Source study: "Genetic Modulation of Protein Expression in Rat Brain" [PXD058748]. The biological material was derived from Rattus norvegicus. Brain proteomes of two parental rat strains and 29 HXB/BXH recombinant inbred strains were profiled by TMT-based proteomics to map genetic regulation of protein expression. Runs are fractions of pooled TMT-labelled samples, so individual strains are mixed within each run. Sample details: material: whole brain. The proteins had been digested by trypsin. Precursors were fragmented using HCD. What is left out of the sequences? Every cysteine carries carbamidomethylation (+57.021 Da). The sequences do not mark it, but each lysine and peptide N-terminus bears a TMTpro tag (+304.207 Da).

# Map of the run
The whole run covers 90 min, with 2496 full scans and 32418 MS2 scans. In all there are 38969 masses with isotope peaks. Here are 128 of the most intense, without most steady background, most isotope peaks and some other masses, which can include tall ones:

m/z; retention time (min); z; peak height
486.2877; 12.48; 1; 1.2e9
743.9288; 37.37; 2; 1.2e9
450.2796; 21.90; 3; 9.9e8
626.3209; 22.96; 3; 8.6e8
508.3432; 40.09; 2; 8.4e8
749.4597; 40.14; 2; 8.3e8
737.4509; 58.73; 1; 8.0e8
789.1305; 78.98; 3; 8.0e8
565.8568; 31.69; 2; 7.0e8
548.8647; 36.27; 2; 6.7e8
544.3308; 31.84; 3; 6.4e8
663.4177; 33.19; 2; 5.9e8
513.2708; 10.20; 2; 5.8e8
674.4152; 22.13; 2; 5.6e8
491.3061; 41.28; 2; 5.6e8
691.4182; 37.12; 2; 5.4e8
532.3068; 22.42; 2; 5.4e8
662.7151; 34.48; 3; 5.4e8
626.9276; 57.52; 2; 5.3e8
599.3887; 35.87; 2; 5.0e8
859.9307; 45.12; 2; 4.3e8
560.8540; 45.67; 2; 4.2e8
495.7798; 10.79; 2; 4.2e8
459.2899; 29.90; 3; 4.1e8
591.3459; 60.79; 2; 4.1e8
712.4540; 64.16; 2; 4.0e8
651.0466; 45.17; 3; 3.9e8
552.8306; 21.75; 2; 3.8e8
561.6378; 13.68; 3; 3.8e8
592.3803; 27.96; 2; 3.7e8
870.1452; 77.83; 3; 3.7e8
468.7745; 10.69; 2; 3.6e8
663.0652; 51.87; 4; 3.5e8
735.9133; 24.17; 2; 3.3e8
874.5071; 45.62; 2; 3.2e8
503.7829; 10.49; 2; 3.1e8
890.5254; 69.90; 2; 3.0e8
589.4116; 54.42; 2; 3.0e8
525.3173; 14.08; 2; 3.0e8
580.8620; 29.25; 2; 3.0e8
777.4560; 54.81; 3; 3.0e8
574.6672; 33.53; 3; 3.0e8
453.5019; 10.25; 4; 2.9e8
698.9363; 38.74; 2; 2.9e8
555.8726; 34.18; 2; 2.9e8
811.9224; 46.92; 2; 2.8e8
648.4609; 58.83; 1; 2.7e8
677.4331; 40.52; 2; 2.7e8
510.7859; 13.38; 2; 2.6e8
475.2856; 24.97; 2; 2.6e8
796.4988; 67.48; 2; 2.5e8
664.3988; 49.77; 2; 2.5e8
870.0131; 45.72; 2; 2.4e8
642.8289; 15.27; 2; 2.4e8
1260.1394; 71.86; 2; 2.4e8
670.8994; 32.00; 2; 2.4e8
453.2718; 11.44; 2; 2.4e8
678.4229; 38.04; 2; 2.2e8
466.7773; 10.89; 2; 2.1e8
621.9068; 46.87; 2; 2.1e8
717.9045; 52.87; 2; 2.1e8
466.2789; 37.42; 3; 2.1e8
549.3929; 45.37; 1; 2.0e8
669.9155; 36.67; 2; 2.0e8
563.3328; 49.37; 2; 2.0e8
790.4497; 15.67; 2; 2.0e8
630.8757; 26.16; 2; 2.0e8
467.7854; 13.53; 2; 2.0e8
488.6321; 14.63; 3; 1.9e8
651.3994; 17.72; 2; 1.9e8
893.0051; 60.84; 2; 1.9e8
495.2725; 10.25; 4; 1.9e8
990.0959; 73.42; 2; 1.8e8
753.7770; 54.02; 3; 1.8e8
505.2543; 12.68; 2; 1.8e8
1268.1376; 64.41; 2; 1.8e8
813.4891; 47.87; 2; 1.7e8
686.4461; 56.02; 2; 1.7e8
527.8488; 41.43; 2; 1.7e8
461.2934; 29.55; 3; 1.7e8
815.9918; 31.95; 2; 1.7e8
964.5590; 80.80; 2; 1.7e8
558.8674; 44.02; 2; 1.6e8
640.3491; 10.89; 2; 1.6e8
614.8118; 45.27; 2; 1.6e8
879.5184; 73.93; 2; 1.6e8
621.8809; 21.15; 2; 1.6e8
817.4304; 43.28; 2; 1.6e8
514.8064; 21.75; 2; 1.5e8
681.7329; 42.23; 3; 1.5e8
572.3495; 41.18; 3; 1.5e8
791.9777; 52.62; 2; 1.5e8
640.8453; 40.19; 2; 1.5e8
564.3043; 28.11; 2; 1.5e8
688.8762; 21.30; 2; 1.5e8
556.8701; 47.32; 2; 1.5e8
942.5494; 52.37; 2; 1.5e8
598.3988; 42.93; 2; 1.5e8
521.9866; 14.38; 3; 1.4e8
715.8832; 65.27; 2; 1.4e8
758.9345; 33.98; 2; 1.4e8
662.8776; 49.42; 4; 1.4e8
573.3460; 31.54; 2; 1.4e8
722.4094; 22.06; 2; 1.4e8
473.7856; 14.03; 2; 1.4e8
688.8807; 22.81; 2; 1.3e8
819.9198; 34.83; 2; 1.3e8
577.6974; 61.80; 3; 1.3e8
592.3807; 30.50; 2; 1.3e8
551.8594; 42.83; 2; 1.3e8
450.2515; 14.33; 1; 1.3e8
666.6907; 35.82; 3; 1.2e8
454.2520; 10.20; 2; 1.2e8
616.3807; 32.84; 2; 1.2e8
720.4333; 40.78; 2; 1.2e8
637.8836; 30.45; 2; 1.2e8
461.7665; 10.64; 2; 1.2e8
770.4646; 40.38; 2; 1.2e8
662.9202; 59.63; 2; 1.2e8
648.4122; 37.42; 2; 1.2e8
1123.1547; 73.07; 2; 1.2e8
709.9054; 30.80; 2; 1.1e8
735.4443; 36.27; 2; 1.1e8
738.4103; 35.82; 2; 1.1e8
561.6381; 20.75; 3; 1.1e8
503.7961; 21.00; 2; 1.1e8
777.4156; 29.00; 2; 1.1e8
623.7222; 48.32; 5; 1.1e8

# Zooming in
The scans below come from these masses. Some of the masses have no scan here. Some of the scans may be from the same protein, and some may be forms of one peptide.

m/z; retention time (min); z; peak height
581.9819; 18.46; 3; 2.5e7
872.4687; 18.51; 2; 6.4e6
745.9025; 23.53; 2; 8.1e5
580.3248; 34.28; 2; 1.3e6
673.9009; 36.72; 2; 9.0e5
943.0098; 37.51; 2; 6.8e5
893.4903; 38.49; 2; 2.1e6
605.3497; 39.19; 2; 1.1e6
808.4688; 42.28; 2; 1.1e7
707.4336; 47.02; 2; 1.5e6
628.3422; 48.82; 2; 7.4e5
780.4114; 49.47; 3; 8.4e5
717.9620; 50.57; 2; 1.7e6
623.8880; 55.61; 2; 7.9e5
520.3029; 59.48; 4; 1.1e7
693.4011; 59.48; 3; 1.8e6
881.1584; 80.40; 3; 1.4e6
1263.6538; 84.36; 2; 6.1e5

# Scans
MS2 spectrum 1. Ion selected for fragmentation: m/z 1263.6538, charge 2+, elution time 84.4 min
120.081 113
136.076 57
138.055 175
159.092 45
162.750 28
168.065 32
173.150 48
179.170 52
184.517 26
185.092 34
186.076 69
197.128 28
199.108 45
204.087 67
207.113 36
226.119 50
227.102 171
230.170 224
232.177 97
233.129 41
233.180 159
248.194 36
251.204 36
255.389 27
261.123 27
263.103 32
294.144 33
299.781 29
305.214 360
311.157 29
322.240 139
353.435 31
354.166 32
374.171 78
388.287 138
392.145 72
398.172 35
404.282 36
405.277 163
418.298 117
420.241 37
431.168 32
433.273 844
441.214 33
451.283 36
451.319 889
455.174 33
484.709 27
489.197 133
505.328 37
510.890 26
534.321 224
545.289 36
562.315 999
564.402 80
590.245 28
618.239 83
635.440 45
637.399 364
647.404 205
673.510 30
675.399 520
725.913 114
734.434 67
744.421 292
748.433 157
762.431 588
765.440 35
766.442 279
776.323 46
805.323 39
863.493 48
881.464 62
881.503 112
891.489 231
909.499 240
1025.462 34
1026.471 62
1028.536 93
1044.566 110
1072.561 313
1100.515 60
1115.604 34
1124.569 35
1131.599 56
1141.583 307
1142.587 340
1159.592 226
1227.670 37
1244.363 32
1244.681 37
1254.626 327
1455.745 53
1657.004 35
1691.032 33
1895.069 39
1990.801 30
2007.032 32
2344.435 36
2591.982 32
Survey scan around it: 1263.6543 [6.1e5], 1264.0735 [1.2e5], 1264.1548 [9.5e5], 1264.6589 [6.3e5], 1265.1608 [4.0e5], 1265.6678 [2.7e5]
Call: QELSFYSIPEFDEWK
Confidence in the match: confident, 99%
Fragment assignments:
451.319,y1
637.399,y2
766.442,y3
881.464,y4
1028.536,y5
1254.626,y7
433.273,b1
562.315,b2
675.399,b3
762.431,b4
909.499,b5
1072.561,b6
1159.592,b7
748.433,y3-H2O
545.289,b2-NH3
744.421,b4-H2O
891.489,b5-H2O
1141.583,b7-H2O
405.277,a1
534.321,a2
647.404,a3
734.434,a4
881.503,a5
1044.566,a6
1131.599,a7
199.108,int. PE-CO
227.102,int. PE
263.103,int. FD
374.171,int. PEF
392.145,int. EFD
398.172,int. SFY
489.197,int. PEFD
618.239,int. PEFDE
120.081,immonium F
136.076,immonium Y
159.092,immonium W
305.214,cleaved tag
1142.587,b7-H2O M+1

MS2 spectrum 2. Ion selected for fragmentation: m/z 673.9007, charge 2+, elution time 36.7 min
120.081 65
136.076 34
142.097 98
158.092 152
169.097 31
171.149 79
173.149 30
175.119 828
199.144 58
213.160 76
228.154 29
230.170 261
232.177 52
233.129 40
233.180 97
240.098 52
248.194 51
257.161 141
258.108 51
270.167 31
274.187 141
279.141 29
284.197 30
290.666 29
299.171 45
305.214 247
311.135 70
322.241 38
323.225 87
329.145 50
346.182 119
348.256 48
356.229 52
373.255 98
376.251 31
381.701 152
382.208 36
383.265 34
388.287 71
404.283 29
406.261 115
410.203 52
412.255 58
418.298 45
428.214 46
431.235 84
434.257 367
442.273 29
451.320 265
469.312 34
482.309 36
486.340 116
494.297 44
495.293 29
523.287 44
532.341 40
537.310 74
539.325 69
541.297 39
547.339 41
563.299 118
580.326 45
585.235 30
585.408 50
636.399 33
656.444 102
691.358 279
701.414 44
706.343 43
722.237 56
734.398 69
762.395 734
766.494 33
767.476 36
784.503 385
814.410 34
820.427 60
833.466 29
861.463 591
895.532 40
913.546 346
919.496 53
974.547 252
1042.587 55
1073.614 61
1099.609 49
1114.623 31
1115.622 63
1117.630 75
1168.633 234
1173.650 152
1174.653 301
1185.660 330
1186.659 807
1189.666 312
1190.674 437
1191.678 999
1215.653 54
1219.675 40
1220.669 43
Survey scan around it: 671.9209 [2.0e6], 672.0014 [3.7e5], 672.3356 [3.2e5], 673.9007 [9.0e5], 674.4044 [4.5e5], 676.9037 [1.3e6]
Call: EEQAVLVVR
Confidence in the match: confident, 99%
Fragment assignments:
175.119,y1
274.187,y2
373.255,y3
486.340,y4
585.408,y5
656.444,y6
784.503,y7
913.546,y8
434.257,b1
563.299,b2
691.358,b3
762.395,b4
861.463,b5
974.547,b6
1073.614,b7
158.092,y1-NH3
257.161,y2-NH3
356.229,y3-NH3
469.312,y4-NH3
767.476,y7-NH3
895.532,y8-H2O
406.261,a1
734.398,a4
833.466,a5
284.197,int. AVL
299.171,int. QAV
311.135,int. EQA-H2O
329.145,int. EQA
383.265,int. AVLV
412.255,int. QAVL
428.214,int. EQAV
305.214,cleaved tag

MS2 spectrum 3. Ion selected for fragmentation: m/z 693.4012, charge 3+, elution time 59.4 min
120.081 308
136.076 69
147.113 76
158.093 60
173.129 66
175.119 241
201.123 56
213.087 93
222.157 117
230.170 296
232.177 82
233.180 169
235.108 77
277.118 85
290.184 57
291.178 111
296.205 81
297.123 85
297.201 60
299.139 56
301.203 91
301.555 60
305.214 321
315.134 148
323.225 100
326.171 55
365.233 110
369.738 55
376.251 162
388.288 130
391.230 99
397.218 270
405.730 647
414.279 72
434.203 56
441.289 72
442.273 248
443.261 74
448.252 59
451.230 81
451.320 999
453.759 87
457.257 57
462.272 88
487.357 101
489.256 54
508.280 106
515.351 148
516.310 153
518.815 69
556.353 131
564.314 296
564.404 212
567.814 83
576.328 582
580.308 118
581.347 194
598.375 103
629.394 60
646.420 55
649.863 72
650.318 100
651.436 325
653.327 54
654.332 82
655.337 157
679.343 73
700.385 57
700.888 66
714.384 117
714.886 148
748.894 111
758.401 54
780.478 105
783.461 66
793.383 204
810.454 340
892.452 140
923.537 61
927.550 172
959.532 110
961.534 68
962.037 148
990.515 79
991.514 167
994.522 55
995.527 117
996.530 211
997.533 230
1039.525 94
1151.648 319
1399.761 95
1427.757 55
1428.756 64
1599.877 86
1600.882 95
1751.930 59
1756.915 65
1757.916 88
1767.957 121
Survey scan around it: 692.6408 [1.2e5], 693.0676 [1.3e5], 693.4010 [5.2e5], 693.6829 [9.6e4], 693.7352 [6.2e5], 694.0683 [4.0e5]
Call: HRPDLLDFESLK
Confidence in the match: confident, 99%
Fragment assignments:
451.320,y1
564.404,y2
651.436,y3
780.478,y4
927.550,y5
442.273,b1
598.375,b2
810.454,b4
405.730,b4^2+
923.537,b5
462.272,b5^2+
518.815,b6^2+
1151.648,b7
576.328,b7^2+
649.863,b8^2+
1427.757,b9
714.384,b9^2+
581.347,b2-NH3
291.178,b2-NH3^2+
397.218,b4-NH3^2+
453.759,b5-NH3^2+
567.814,b7-NH3^2+
748.894,b10-H2O^2+
414.279,a1
1399.761,a9
173.129,int. SL-CO
201.123,int. SL
213.087,int. PD
277.118,int. FE
326.171,int. PDL
120.081,immonium F
305.214,cleaved tag
714.886,b9^2+ M+1
1428.756,b9 M+1

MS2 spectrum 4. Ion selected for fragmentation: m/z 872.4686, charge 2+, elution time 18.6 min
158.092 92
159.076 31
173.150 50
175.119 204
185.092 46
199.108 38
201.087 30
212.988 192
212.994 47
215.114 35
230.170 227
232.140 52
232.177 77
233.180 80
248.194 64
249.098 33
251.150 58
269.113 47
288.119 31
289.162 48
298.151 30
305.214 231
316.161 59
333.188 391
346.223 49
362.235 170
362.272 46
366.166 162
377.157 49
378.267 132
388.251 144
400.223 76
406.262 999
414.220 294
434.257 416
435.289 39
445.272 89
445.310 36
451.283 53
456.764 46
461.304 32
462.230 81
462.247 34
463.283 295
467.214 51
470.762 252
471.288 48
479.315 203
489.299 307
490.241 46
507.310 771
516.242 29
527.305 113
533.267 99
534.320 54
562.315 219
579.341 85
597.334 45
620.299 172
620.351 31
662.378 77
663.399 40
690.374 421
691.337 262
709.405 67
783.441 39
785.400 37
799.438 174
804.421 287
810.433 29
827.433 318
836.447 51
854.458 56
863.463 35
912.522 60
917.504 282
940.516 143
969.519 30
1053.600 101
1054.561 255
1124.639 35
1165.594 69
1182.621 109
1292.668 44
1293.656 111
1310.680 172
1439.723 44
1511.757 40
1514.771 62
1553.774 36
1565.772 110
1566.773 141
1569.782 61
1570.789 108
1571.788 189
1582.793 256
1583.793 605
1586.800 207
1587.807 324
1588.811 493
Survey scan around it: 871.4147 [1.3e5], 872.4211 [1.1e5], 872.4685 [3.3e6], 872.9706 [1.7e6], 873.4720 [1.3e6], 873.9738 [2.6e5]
Call: EQQHLLASAETGR
Confidence in the match: confident, 99%
Fragment assignments:
175.119,y1
232.140,y2
333.188,y3
462.230,y4
533.267,y5
620.299,y6
691.337,y7
804.421,y8
917.504,y9
1054.561,y10
1182.621,y11
1310.680,y12
434.257,b1
562.315,b2
690.374,b3
827.433,b4
940.516,b5
1053.600,b6
527.305,b6^2+
1124.639,b7
158.092,y1-NH3
215.114,y2-NH3
316.161,y3-NH3
516.242,y5-NH3
1165.594,y11-NH3
1292.668,y12-H2O
1293.656,y12-NH3
597.334,b8-H2O^2+
406.262,a1
534.320,a2
662.378,a3
799.438,a4
912.522,a5
863.463,prec-H2O^2+
159.076,int. AS
201.087,int. AE
251.150,int. HL
288.119,int. SAE
305.214,cleaved tag

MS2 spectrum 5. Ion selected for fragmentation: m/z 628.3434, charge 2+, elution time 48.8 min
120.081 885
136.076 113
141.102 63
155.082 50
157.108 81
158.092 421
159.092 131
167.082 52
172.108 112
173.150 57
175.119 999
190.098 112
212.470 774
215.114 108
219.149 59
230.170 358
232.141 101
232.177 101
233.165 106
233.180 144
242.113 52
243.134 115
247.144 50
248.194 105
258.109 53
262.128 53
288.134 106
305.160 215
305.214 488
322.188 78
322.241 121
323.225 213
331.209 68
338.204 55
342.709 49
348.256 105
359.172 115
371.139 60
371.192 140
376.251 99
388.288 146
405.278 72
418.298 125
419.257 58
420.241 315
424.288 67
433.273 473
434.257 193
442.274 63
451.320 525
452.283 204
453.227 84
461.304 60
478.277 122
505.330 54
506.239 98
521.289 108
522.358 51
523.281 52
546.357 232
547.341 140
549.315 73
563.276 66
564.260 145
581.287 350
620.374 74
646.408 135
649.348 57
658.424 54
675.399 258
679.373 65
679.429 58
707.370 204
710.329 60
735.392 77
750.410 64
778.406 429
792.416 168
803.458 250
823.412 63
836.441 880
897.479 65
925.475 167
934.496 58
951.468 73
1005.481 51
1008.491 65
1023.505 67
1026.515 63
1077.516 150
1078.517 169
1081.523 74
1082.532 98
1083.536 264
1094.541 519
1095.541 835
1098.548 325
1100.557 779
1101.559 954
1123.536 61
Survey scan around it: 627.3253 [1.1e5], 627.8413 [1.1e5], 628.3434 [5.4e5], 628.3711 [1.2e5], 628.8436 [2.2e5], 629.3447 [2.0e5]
Call: DTWAFVGR
Confidence in the match: confident, 99%
Fragment assignments:
175.119,y1
232.141,y2
331.209,y3
478.277,y4
549.315,y5
735.392,y6
836.441,y7
420.241,b1
521.289,b2
707.370,b3
778.406,b4
925.475,b5
157.108,y1-H2O
158.092,y1-NH3
215.114,y2-NH3
679.373,a3
750.410,a4
897.479,a5
359.172,int. TWA
506.239,int. TWAF
120.081,immonium F
159.092,immonium W
305.214,cleaved tag

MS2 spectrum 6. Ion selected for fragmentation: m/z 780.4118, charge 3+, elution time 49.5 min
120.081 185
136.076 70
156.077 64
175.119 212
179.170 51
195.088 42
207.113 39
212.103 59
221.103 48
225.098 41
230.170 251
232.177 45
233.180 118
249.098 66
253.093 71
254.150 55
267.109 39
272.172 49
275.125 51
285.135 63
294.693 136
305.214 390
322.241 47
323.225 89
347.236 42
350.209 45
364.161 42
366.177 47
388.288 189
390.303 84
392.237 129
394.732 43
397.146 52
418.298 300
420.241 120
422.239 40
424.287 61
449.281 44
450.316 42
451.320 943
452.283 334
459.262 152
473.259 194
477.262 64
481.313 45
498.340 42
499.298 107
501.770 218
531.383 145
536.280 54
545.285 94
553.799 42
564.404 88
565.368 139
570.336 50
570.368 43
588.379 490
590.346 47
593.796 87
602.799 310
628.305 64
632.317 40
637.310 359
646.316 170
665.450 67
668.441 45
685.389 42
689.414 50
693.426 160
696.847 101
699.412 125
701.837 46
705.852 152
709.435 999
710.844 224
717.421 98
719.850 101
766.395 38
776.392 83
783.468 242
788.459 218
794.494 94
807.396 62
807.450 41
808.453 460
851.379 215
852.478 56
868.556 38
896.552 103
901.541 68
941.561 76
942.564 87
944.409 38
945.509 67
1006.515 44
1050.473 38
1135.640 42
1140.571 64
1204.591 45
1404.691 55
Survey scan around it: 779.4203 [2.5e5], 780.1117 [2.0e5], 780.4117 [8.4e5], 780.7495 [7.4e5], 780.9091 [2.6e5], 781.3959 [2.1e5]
Call: FLQDHGSDSFLAEHK
Confidence in the match: confident, 99%
Fragment assignments:
451.320,y1
588.379,y2
294.693,y2^2+
717.421,y3
788.459,y4
394.732,y4^2+
901.541,y5
1135.640,y7
766.395,y11^2+
452.283,b1
565.368,b2
693.426,b3
808.453,b4
945.509,b5
473.259,b5^2+
501.770,b6^2+
545.285,b7^2+
1204.591,b8
602.799,b8^2+
646.316,b9^2+
719.850,b10^2+
776.392,b11^2+
570.368,y2-H2O
699.412,y3-H2O
350.209,y3-H2O^2+
536.280,b7-H2O^2+
593.796,b8-H2O^2+
637.310,b9-H2O^2+
710.844,b10-H2O^2+
424.287,a1
195.088,int. HG
225.098,int. DH-CO
249.098,int. EH-H2O
253.093,int. DH
267.109,int. EH
397.146,int. DHGS
120.081,immonium F
305.214,cleaved tag

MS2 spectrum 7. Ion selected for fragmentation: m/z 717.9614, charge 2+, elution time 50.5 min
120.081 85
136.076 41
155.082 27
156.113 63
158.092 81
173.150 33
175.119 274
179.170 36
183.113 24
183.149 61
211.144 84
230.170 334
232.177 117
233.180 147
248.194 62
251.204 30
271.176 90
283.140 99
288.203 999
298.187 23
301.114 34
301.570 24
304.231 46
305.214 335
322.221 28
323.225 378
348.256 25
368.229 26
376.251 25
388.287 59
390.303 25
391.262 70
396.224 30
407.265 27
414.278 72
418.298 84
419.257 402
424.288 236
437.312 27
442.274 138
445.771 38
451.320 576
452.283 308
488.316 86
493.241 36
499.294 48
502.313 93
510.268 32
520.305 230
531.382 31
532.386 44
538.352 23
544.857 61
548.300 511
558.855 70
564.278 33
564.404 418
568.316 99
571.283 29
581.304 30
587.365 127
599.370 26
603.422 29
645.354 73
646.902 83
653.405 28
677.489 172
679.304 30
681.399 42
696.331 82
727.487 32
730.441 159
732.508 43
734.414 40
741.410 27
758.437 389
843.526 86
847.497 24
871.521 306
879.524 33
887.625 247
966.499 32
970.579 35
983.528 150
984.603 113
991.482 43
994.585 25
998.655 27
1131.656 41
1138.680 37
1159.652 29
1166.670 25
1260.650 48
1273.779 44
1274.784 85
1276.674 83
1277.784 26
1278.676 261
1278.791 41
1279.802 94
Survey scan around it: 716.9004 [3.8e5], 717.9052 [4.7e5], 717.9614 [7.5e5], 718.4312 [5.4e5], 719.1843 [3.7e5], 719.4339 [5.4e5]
Call: NEPLIIK
Confidence in the match: confident, 98%
Fragment assignments:
451.320,y1
564.404,y2
677.489,y3
887.625,y5
419.257,b1
548.300,b2
645.354,b3
758.437,b4
871.521,b5
984.603,b6
998.655,y6-H2O
741.410,b4-NH3
391.262,a1
520.305,a2
730.441,a4
843.526,a5
437.312,int. PLII
305.214,cleaved tag

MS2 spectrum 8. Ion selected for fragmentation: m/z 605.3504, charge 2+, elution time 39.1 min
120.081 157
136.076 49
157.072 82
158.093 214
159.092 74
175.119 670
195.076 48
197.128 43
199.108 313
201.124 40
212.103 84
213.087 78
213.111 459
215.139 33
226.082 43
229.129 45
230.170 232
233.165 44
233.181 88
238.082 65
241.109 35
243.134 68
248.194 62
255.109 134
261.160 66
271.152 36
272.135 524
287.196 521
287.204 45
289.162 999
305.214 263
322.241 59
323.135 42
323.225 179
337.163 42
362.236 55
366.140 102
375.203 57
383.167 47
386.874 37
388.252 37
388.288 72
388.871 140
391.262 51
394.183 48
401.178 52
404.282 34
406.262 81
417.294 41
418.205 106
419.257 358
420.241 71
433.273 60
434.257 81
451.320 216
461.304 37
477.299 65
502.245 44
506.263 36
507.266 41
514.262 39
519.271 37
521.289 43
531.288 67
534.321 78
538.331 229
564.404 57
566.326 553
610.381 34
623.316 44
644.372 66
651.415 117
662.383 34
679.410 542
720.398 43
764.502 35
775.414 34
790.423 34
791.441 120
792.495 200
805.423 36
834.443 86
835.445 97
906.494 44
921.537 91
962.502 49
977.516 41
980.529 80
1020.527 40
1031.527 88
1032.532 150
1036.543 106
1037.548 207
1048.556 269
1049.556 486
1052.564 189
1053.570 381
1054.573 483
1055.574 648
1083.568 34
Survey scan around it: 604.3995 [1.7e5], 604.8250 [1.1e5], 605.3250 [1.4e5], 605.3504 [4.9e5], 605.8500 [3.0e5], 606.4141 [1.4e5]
Call: NFLIENR
Confidence in the match: confident, 99%
Fragment assignments:
175.119,y1
289.162,y2
418.205,y3
531.288,y4
644.372,y5
791.441,y6
419.257,b1
566.326,b2
679.410,b3
792.495,b4
921.537,b5
158.093,y1-NH3
271.152,y2-H2O
272.135,y2-NH3
401.178,y3-NH3
514.262,y4-NH3
662.383,b3-NH3
391.262,a1
538.331,a2
651.415,a3
764.502,a4
120.081,immonium F
305.214,cleaved tag

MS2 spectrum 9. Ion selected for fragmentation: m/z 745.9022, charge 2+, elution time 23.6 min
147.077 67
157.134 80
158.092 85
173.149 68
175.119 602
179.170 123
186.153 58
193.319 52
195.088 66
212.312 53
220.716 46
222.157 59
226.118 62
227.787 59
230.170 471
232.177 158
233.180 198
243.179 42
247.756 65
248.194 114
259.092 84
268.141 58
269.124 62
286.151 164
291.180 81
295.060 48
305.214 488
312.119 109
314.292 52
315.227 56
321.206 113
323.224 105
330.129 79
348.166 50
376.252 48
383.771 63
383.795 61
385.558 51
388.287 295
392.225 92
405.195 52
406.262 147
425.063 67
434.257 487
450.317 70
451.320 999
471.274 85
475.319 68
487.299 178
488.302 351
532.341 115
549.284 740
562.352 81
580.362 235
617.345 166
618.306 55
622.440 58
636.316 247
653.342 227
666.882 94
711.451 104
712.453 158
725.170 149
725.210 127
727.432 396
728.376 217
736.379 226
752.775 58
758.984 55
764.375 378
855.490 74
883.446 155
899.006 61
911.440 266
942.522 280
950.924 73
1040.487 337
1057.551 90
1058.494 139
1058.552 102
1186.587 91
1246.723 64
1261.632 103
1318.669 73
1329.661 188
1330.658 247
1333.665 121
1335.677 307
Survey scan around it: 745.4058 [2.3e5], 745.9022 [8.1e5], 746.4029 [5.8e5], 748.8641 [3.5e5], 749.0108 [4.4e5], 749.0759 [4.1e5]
Call: EDSQFEK
Confidence in the match: confident, 99%
Fragment assignments:
451.320,y1
580.362,y2
727.432,y3
855.490,y4
942.522,y5
1057.551,y6
434.257,b1
549.284,b2
636.316,b3
764.375,b4
911.440,b5
1040.487,b6
562.352,y2-H2O
618.306,b3-H2O
406.262,a1
736.379,a4
883.446,a5
305.214,cleaved tag
1058.552,y6 M+1

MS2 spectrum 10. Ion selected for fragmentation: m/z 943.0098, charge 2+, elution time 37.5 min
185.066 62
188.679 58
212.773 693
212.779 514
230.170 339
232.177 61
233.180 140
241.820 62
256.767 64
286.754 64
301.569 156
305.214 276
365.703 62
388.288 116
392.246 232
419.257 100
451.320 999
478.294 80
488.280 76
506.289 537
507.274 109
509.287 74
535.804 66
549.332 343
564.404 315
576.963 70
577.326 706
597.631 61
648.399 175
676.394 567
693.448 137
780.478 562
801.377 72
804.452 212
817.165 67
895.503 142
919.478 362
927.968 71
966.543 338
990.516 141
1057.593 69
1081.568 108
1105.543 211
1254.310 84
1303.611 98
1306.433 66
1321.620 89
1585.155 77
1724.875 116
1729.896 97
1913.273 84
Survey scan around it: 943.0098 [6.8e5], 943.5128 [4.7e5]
Call: SNAVQDADSELK
Confidence in the match: confident, 99%
Fragment assignments:
451.320,y1
564.404,y2
693.448,y3
780.478,y4
895.503,y5
966.543,y6
1081.568,y7
392.246,b1
506.289,b2
577.326,b3
676.394,b4
804.452,b5
919.478,b6
990.516,b7
1105.543,b8
1321.620,b10
488.280,b2-H2O
1303.611,b10-H2O
478.294,a2
549.332,a3
648.399,a4
305.214,cleaved tag

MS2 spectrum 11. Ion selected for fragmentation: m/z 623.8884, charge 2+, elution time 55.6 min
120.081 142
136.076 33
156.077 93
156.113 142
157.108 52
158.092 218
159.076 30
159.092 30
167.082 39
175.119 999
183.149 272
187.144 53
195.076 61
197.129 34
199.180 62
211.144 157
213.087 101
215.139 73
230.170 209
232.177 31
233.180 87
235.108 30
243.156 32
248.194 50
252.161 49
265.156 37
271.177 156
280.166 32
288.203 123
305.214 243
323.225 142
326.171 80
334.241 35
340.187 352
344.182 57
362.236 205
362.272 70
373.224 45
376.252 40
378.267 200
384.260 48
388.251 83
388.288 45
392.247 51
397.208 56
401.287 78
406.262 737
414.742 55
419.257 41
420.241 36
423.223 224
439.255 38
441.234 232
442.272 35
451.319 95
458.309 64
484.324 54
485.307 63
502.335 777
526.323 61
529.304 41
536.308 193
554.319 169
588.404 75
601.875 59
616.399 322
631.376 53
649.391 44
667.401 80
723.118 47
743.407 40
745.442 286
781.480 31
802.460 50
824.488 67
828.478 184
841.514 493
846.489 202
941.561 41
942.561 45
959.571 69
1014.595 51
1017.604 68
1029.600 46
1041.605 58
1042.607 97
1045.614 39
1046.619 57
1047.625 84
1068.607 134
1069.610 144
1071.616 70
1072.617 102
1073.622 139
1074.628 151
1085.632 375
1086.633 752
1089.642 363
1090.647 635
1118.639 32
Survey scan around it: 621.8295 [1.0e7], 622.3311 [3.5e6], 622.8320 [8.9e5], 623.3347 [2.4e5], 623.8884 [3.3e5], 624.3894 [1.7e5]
Call: TPIETLIR
Confidence in the match: confident, 99%
Fragment assignments:
175.119,y1
288.203,y2
401.287,y3
502.335,y4
631.376,y5
841.514,y7
406.262,b1
616.399,b3
745.442,b4
846.489,b5
959.571,b6
157.108,y1-H2O
158.092,y1-NH3
271.177,y2-NH3
384.260,y3-NH3
484.324,y4-H2O
243.156,y4-NH3^2+
824.488,y7-NH3
485.307,b2-H2O
828.478,b5-H2O
941.561,b6-H2O
378.267,a1
588.404,a3
326.171,int. IET-H2O
340.187,int. PIE
344.182,int. IET
441.234,int. PIET
554.319,int. PIETL
667.401,int. PIETLI
305.214,cleaved tag
942.561,b6-H2O M+1

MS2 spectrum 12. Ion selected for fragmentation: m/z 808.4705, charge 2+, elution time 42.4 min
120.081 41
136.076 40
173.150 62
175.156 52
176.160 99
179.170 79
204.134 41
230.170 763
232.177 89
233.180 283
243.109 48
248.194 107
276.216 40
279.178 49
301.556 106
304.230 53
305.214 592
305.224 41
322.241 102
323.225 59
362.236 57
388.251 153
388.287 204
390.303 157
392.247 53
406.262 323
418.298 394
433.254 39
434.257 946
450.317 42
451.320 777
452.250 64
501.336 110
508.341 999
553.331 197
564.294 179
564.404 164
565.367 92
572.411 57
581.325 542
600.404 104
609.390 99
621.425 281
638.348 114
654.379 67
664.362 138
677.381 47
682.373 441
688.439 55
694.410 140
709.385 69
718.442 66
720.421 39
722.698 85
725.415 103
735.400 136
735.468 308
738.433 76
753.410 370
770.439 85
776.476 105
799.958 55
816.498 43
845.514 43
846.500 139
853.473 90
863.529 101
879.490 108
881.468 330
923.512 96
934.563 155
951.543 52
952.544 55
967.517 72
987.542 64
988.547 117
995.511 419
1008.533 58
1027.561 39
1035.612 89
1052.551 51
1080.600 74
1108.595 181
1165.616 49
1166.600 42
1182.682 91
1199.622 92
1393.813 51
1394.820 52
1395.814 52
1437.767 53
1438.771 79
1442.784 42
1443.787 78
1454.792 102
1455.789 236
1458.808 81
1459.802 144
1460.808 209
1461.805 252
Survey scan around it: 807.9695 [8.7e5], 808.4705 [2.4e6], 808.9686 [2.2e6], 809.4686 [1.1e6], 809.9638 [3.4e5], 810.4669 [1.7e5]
Call: EFTAQNLGK
Confidence in the match: confident, 99%
Fragment assignments:
451.320,y1
508.341,y2
621.425,y3
735.468,y4
863.529,y5
934.563,y6
1035.612,y7
1182.682,y8
434.257,b1
581.325,b2
682.373,b3
753.410,b4
881.468,b5
995.511,b6
1108.595,b7
1165.616,b8
718.442,y4-NH3
846.500,y5-NH3
664.362,b3-H2O
735.400,b4-H2O
406.262,a1
553.331,a2
654.379,a3
725.415,a4
853.473,a5
967.517,a6
1080.600,a7
799.958,prec-NH3^2+
243.109,int. QN
120.081,immonium F
305.214,cleaved tag

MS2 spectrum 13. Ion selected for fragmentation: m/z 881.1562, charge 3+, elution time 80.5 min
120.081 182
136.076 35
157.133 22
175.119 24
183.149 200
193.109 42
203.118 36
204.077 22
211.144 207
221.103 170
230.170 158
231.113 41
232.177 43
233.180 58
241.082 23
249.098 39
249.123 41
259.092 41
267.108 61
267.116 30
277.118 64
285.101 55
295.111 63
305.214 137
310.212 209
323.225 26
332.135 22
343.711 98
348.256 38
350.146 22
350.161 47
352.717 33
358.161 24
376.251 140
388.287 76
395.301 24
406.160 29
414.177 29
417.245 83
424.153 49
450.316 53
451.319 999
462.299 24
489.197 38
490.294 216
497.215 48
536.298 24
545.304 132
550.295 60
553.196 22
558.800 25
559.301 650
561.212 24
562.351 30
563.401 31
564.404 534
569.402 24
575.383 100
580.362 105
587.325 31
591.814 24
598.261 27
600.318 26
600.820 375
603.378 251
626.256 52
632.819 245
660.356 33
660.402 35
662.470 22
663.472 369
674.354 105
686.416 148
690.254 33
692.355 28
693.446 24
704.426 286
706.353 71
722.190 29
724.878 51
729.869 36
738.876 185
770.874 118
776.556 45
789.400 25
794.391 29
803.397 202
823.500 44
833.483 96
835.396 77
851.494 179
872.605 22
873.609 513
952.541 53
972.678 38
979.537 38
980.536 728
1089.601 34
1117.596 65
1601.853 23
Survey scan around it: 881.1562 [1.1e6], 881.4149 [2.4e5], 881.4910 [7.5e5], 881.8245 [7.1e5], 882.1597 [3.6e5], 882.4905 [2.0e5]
Call: ANITFEHM[+15.9949]FEEVPIVIK
Confidence in the match: confident, 99%
Fragment assignments:
451.319,y1
564.404,y2
663.472,y3
776.556,y4
873.609,y5
972.678,y6
376.251,b1
490.294,b2
603.378,b3
704.426,b4
851.494,b5
980.536,b6
1117.596,b7
559.301,b7^2+
632.819,b8^2+
706.353,b9^2+
770.874,b10^2+
835.396,b11^2+
686.416,b4-H2O
833.483,b5-H2O
550.295,b7-H2O^2+
348.256,a1
462.299,a2
575.383,a3
823.500,a5
952.541,a6
1089.601,a7
183.149,int. PI-CO
211.144,int. PI
231.113,int. TF-H2O
241.082,int. EE-H2O
249.098,int. EH-H2O
249.123,int. TF
259.092,int. EE
267.108,int. EH
267.116,int. M[+15.9949]F-CO
277.118,int. FE
285.101,int. HM[+15.9949]
295.111,int. M[+15.9949]F
310.212,int. VPI
358.161,int. EEV
406.160,int. FEE
414.177,int. FEH
424.153,int. M[+15.9949]FE
553.196,int. M[+15.9949]FEE
561.212,int. FEHM[+15.9949]
120.081,immonium F
305.214,cleaved tag

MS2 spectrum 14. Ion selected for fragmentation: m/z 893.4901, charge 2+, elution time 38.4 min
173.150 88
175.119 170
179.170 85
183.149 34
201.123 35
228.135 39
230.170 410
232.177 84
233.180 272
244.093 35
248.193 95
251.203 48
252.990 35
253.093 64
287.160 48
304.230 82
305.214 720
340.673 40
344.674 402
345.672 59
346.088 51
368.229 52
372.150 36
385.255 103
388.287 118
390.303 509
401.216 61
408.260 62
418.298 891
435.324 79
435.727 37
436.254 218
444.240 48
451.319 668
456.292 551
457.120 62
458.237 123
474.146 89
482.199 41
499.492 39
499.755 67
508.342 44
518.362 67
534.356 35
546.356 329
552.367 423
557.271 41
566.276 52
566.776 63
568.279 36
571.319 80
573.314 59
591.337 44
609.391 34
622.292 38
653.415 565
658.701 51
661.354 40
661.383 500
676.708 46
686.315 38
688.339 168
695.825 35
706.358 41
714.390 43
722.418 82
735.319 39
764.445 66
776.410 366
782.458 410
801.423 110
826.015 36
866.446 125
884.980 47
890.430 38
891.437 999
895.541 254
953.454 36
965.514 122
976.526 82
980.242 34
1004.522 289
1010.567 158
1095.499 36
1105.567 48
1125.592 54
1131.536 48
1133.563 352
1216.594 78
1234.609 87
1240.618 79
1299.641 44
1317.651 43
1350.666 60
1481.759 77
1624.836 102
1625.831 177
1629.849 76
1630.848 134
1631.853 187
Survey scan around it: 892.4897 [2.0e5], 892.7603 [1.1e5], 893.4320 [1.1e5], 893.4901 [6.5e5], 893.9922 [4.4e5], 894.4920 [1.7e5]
Call: LQDDDIETTK
Confidence in the match: confident, 99%
Fragment assignments:
451.319,y1
552.367,y2
653.415,y3
782.458,y4
895.541,y5
1010.567,y6
1125.592,y7
1240.618,y8
418.298,b1
546.356,b2
661.383,b3
776.410,b4
891.437,b5
1004.522,b6
1133.563,b7
1234.609,b8
534.356,y2-H2O
764.445,y4-H2O
1350.666,y9-H2O
1216.594,b8-H2O
1317.651,b9-H2O
390.303,a1
518.362,a2
976.526,a6
1105.567,a7
884.980,prec-NH3^2+
244.093,int. QD
346.088,int. DDD
474.146,int. QDDD
305.214,cleaved tag

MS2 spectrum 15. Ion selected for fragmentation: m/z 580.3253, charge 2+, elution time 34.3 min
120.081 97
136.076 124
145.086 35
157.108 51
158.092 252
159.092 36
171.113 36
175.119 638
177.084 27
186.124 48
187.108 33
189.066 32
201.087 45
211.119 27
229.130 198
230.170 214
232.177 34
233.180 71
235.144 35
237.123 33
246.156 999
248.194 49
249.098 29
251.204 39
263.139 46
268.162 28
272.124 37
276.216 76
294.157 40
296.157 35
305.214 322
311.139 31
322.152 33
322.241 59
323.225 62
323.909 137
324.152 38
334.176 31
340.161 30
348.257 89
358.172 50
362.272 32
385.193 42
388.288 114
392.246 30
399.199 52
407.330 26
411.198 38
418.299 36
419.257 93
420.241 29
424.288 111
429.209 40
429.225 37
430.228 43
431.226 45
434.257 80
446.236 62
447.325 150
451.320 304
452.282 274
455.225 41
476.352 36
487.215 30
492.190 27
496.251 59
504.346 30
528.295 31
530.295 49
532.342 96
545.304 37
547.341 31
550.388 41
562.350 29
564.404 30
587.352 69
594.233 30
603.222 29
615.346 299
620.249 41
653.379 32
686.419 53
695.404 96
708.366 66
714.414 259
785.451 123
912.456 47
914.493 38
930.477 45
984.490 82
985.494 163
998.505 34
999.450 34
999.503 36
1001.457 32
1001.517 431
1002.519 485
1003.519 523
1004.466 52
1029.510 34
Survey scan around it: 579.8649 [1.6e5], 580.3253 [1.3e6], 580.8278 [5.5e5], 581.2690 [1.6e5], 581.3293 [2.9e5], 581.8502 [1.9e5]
Call: FYVAEAR
Confidence in the match: confident, 98%
Fragment assignments:
175.119,y1
246.156,y2
446.236,y4
545.304,y5
708.366,y6
452.282,b1
615.346,b2
714.414,b3
785.451,b4
914.493,b5
157.108,y1-H2O
158.092,y1-NH3
229.130,y2-NH3
358.172,y3-NH3
429.209,y4-NH3
424.288,a1
587.352,a2
686.419,a3
272.124,int. AEA
334.176,int. YVA
120.081,immonium F
136.076,immonium Y
305.214,cleaved tag

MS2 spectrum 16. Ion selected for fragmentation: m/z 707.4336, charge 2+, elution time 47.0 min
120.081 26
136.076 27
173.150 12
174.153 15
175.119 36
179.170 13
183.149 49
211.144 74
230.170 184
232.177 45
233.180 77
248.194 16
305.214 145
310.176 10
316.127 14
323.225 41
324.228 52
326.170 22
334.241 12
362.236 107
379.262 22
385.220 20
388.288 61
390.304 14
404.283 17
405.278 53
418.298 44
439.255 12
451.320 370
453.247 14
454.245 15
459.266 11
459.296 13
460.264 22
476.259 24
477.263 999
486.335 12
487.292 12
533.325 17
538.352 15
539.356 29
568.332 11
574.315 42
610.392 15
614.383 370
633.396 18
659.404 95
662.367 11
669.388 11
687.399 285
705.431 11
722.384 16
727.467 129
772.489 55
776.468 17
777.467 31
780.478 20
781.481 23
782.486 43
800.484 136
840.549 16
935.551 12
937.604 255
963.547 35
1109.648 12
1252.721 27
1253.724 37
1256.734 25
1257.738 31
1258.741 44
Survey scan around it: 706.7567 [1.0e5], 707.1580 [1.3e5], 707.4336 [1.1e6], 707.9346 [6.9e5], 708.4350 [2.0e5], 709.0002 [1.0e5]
Call: GDPLIYK
Confidence in the match: confident, 99%
Fragment assignments:
451.320,y1
614.383,y2
727.467,y3
840.549,y4
937.604,y5
362.236,b1
477.263,b2
574.315,b3
687.399,b4
800.484,b5
963.547,b6
669.388,b4-H2O
334.241,a1
659.404,a4
772.489,a5
935.551,a6
183.149,int. PL-CO
211.144,int. PL
324.228,int. PLI
326.170,int. DPL
439.255,int. DPLI
487.292,int. PLIY
136.076,immonium Y
305.214,cleaved tag

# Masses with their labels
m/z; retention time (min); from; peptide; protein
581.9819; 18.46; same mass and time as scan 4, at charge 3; EQQHLLASAETGR; Sptbn2
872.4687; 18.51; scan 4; EQQHLLASAETGR; Sptbn2
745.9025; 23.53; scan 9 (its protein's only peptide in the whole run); EDSQFEK; Nifk (rests on one peptide)
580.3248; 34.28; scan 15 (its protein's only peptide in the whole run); FYVAEAR; Dgkq (rests on one peptide)
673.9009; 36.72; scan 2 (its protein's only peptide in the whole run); EEQAVLVVR; Gas2l1 (rests on one peptide)
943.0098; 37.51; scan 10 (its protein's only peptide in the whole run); SNAVQDADSELK; Zmym4 (rests on one peptide)
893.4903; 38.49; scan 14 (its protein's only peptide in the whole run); LQDDDIETTK; Nup85 (rests on one peptide)
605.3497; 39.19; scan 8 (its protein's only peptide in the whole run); NFLIENR; Tlcd3a (rests on one peptide)
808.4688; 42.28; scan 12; EFTAQNLGK; Eif3h
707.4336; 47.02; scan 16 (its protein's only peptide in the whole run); GDPLIYK; Ap4m1 (rests on one peptide)
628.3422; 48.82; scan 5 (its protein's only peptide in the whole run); DTWAFVGR; Pomgnt1 (rests on one peptide)
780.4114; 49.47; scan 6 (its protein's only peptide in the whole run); FLQDHGSDSFLAEHK; Fkbp3 (rests on one peptide)
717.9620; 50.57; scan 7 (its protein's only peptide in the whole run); NEPLIIK; Cdh8 (rests on one peptide)
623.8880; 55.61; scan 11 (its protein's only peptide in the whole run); TPIETLIR; Nr2f2 (or a close relative) (rests on one peptide)
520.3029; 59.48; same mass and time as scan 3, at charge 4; HRPDLLDFESLK; Sptbn2
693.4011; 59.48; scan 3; HRPDLLDFESLK; Sptbn2
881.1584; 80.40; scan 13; ANITFEHM[+15.9949]FEEVPIVIK; Eif3h
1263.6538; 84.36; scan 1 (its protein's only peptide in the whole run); QELSFYSIPEFDEWK; Top2b (rests on one peptide)

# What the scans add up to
- Scans 3 and 4: 2 peptides of Spectrin beta chain, non-erythrocytic 2 (Sptbn2, Q9QWN8). These scans cover residues 218-229 and 659-671 of its 2388 residues.
- Scans 12 and 13: 2 peptides of Eukaryotic translation initiation factor 3 subunit H (Eif3h, Q6P9U8). These scans cover residues 190-206 and 332-340 of its 352 residues.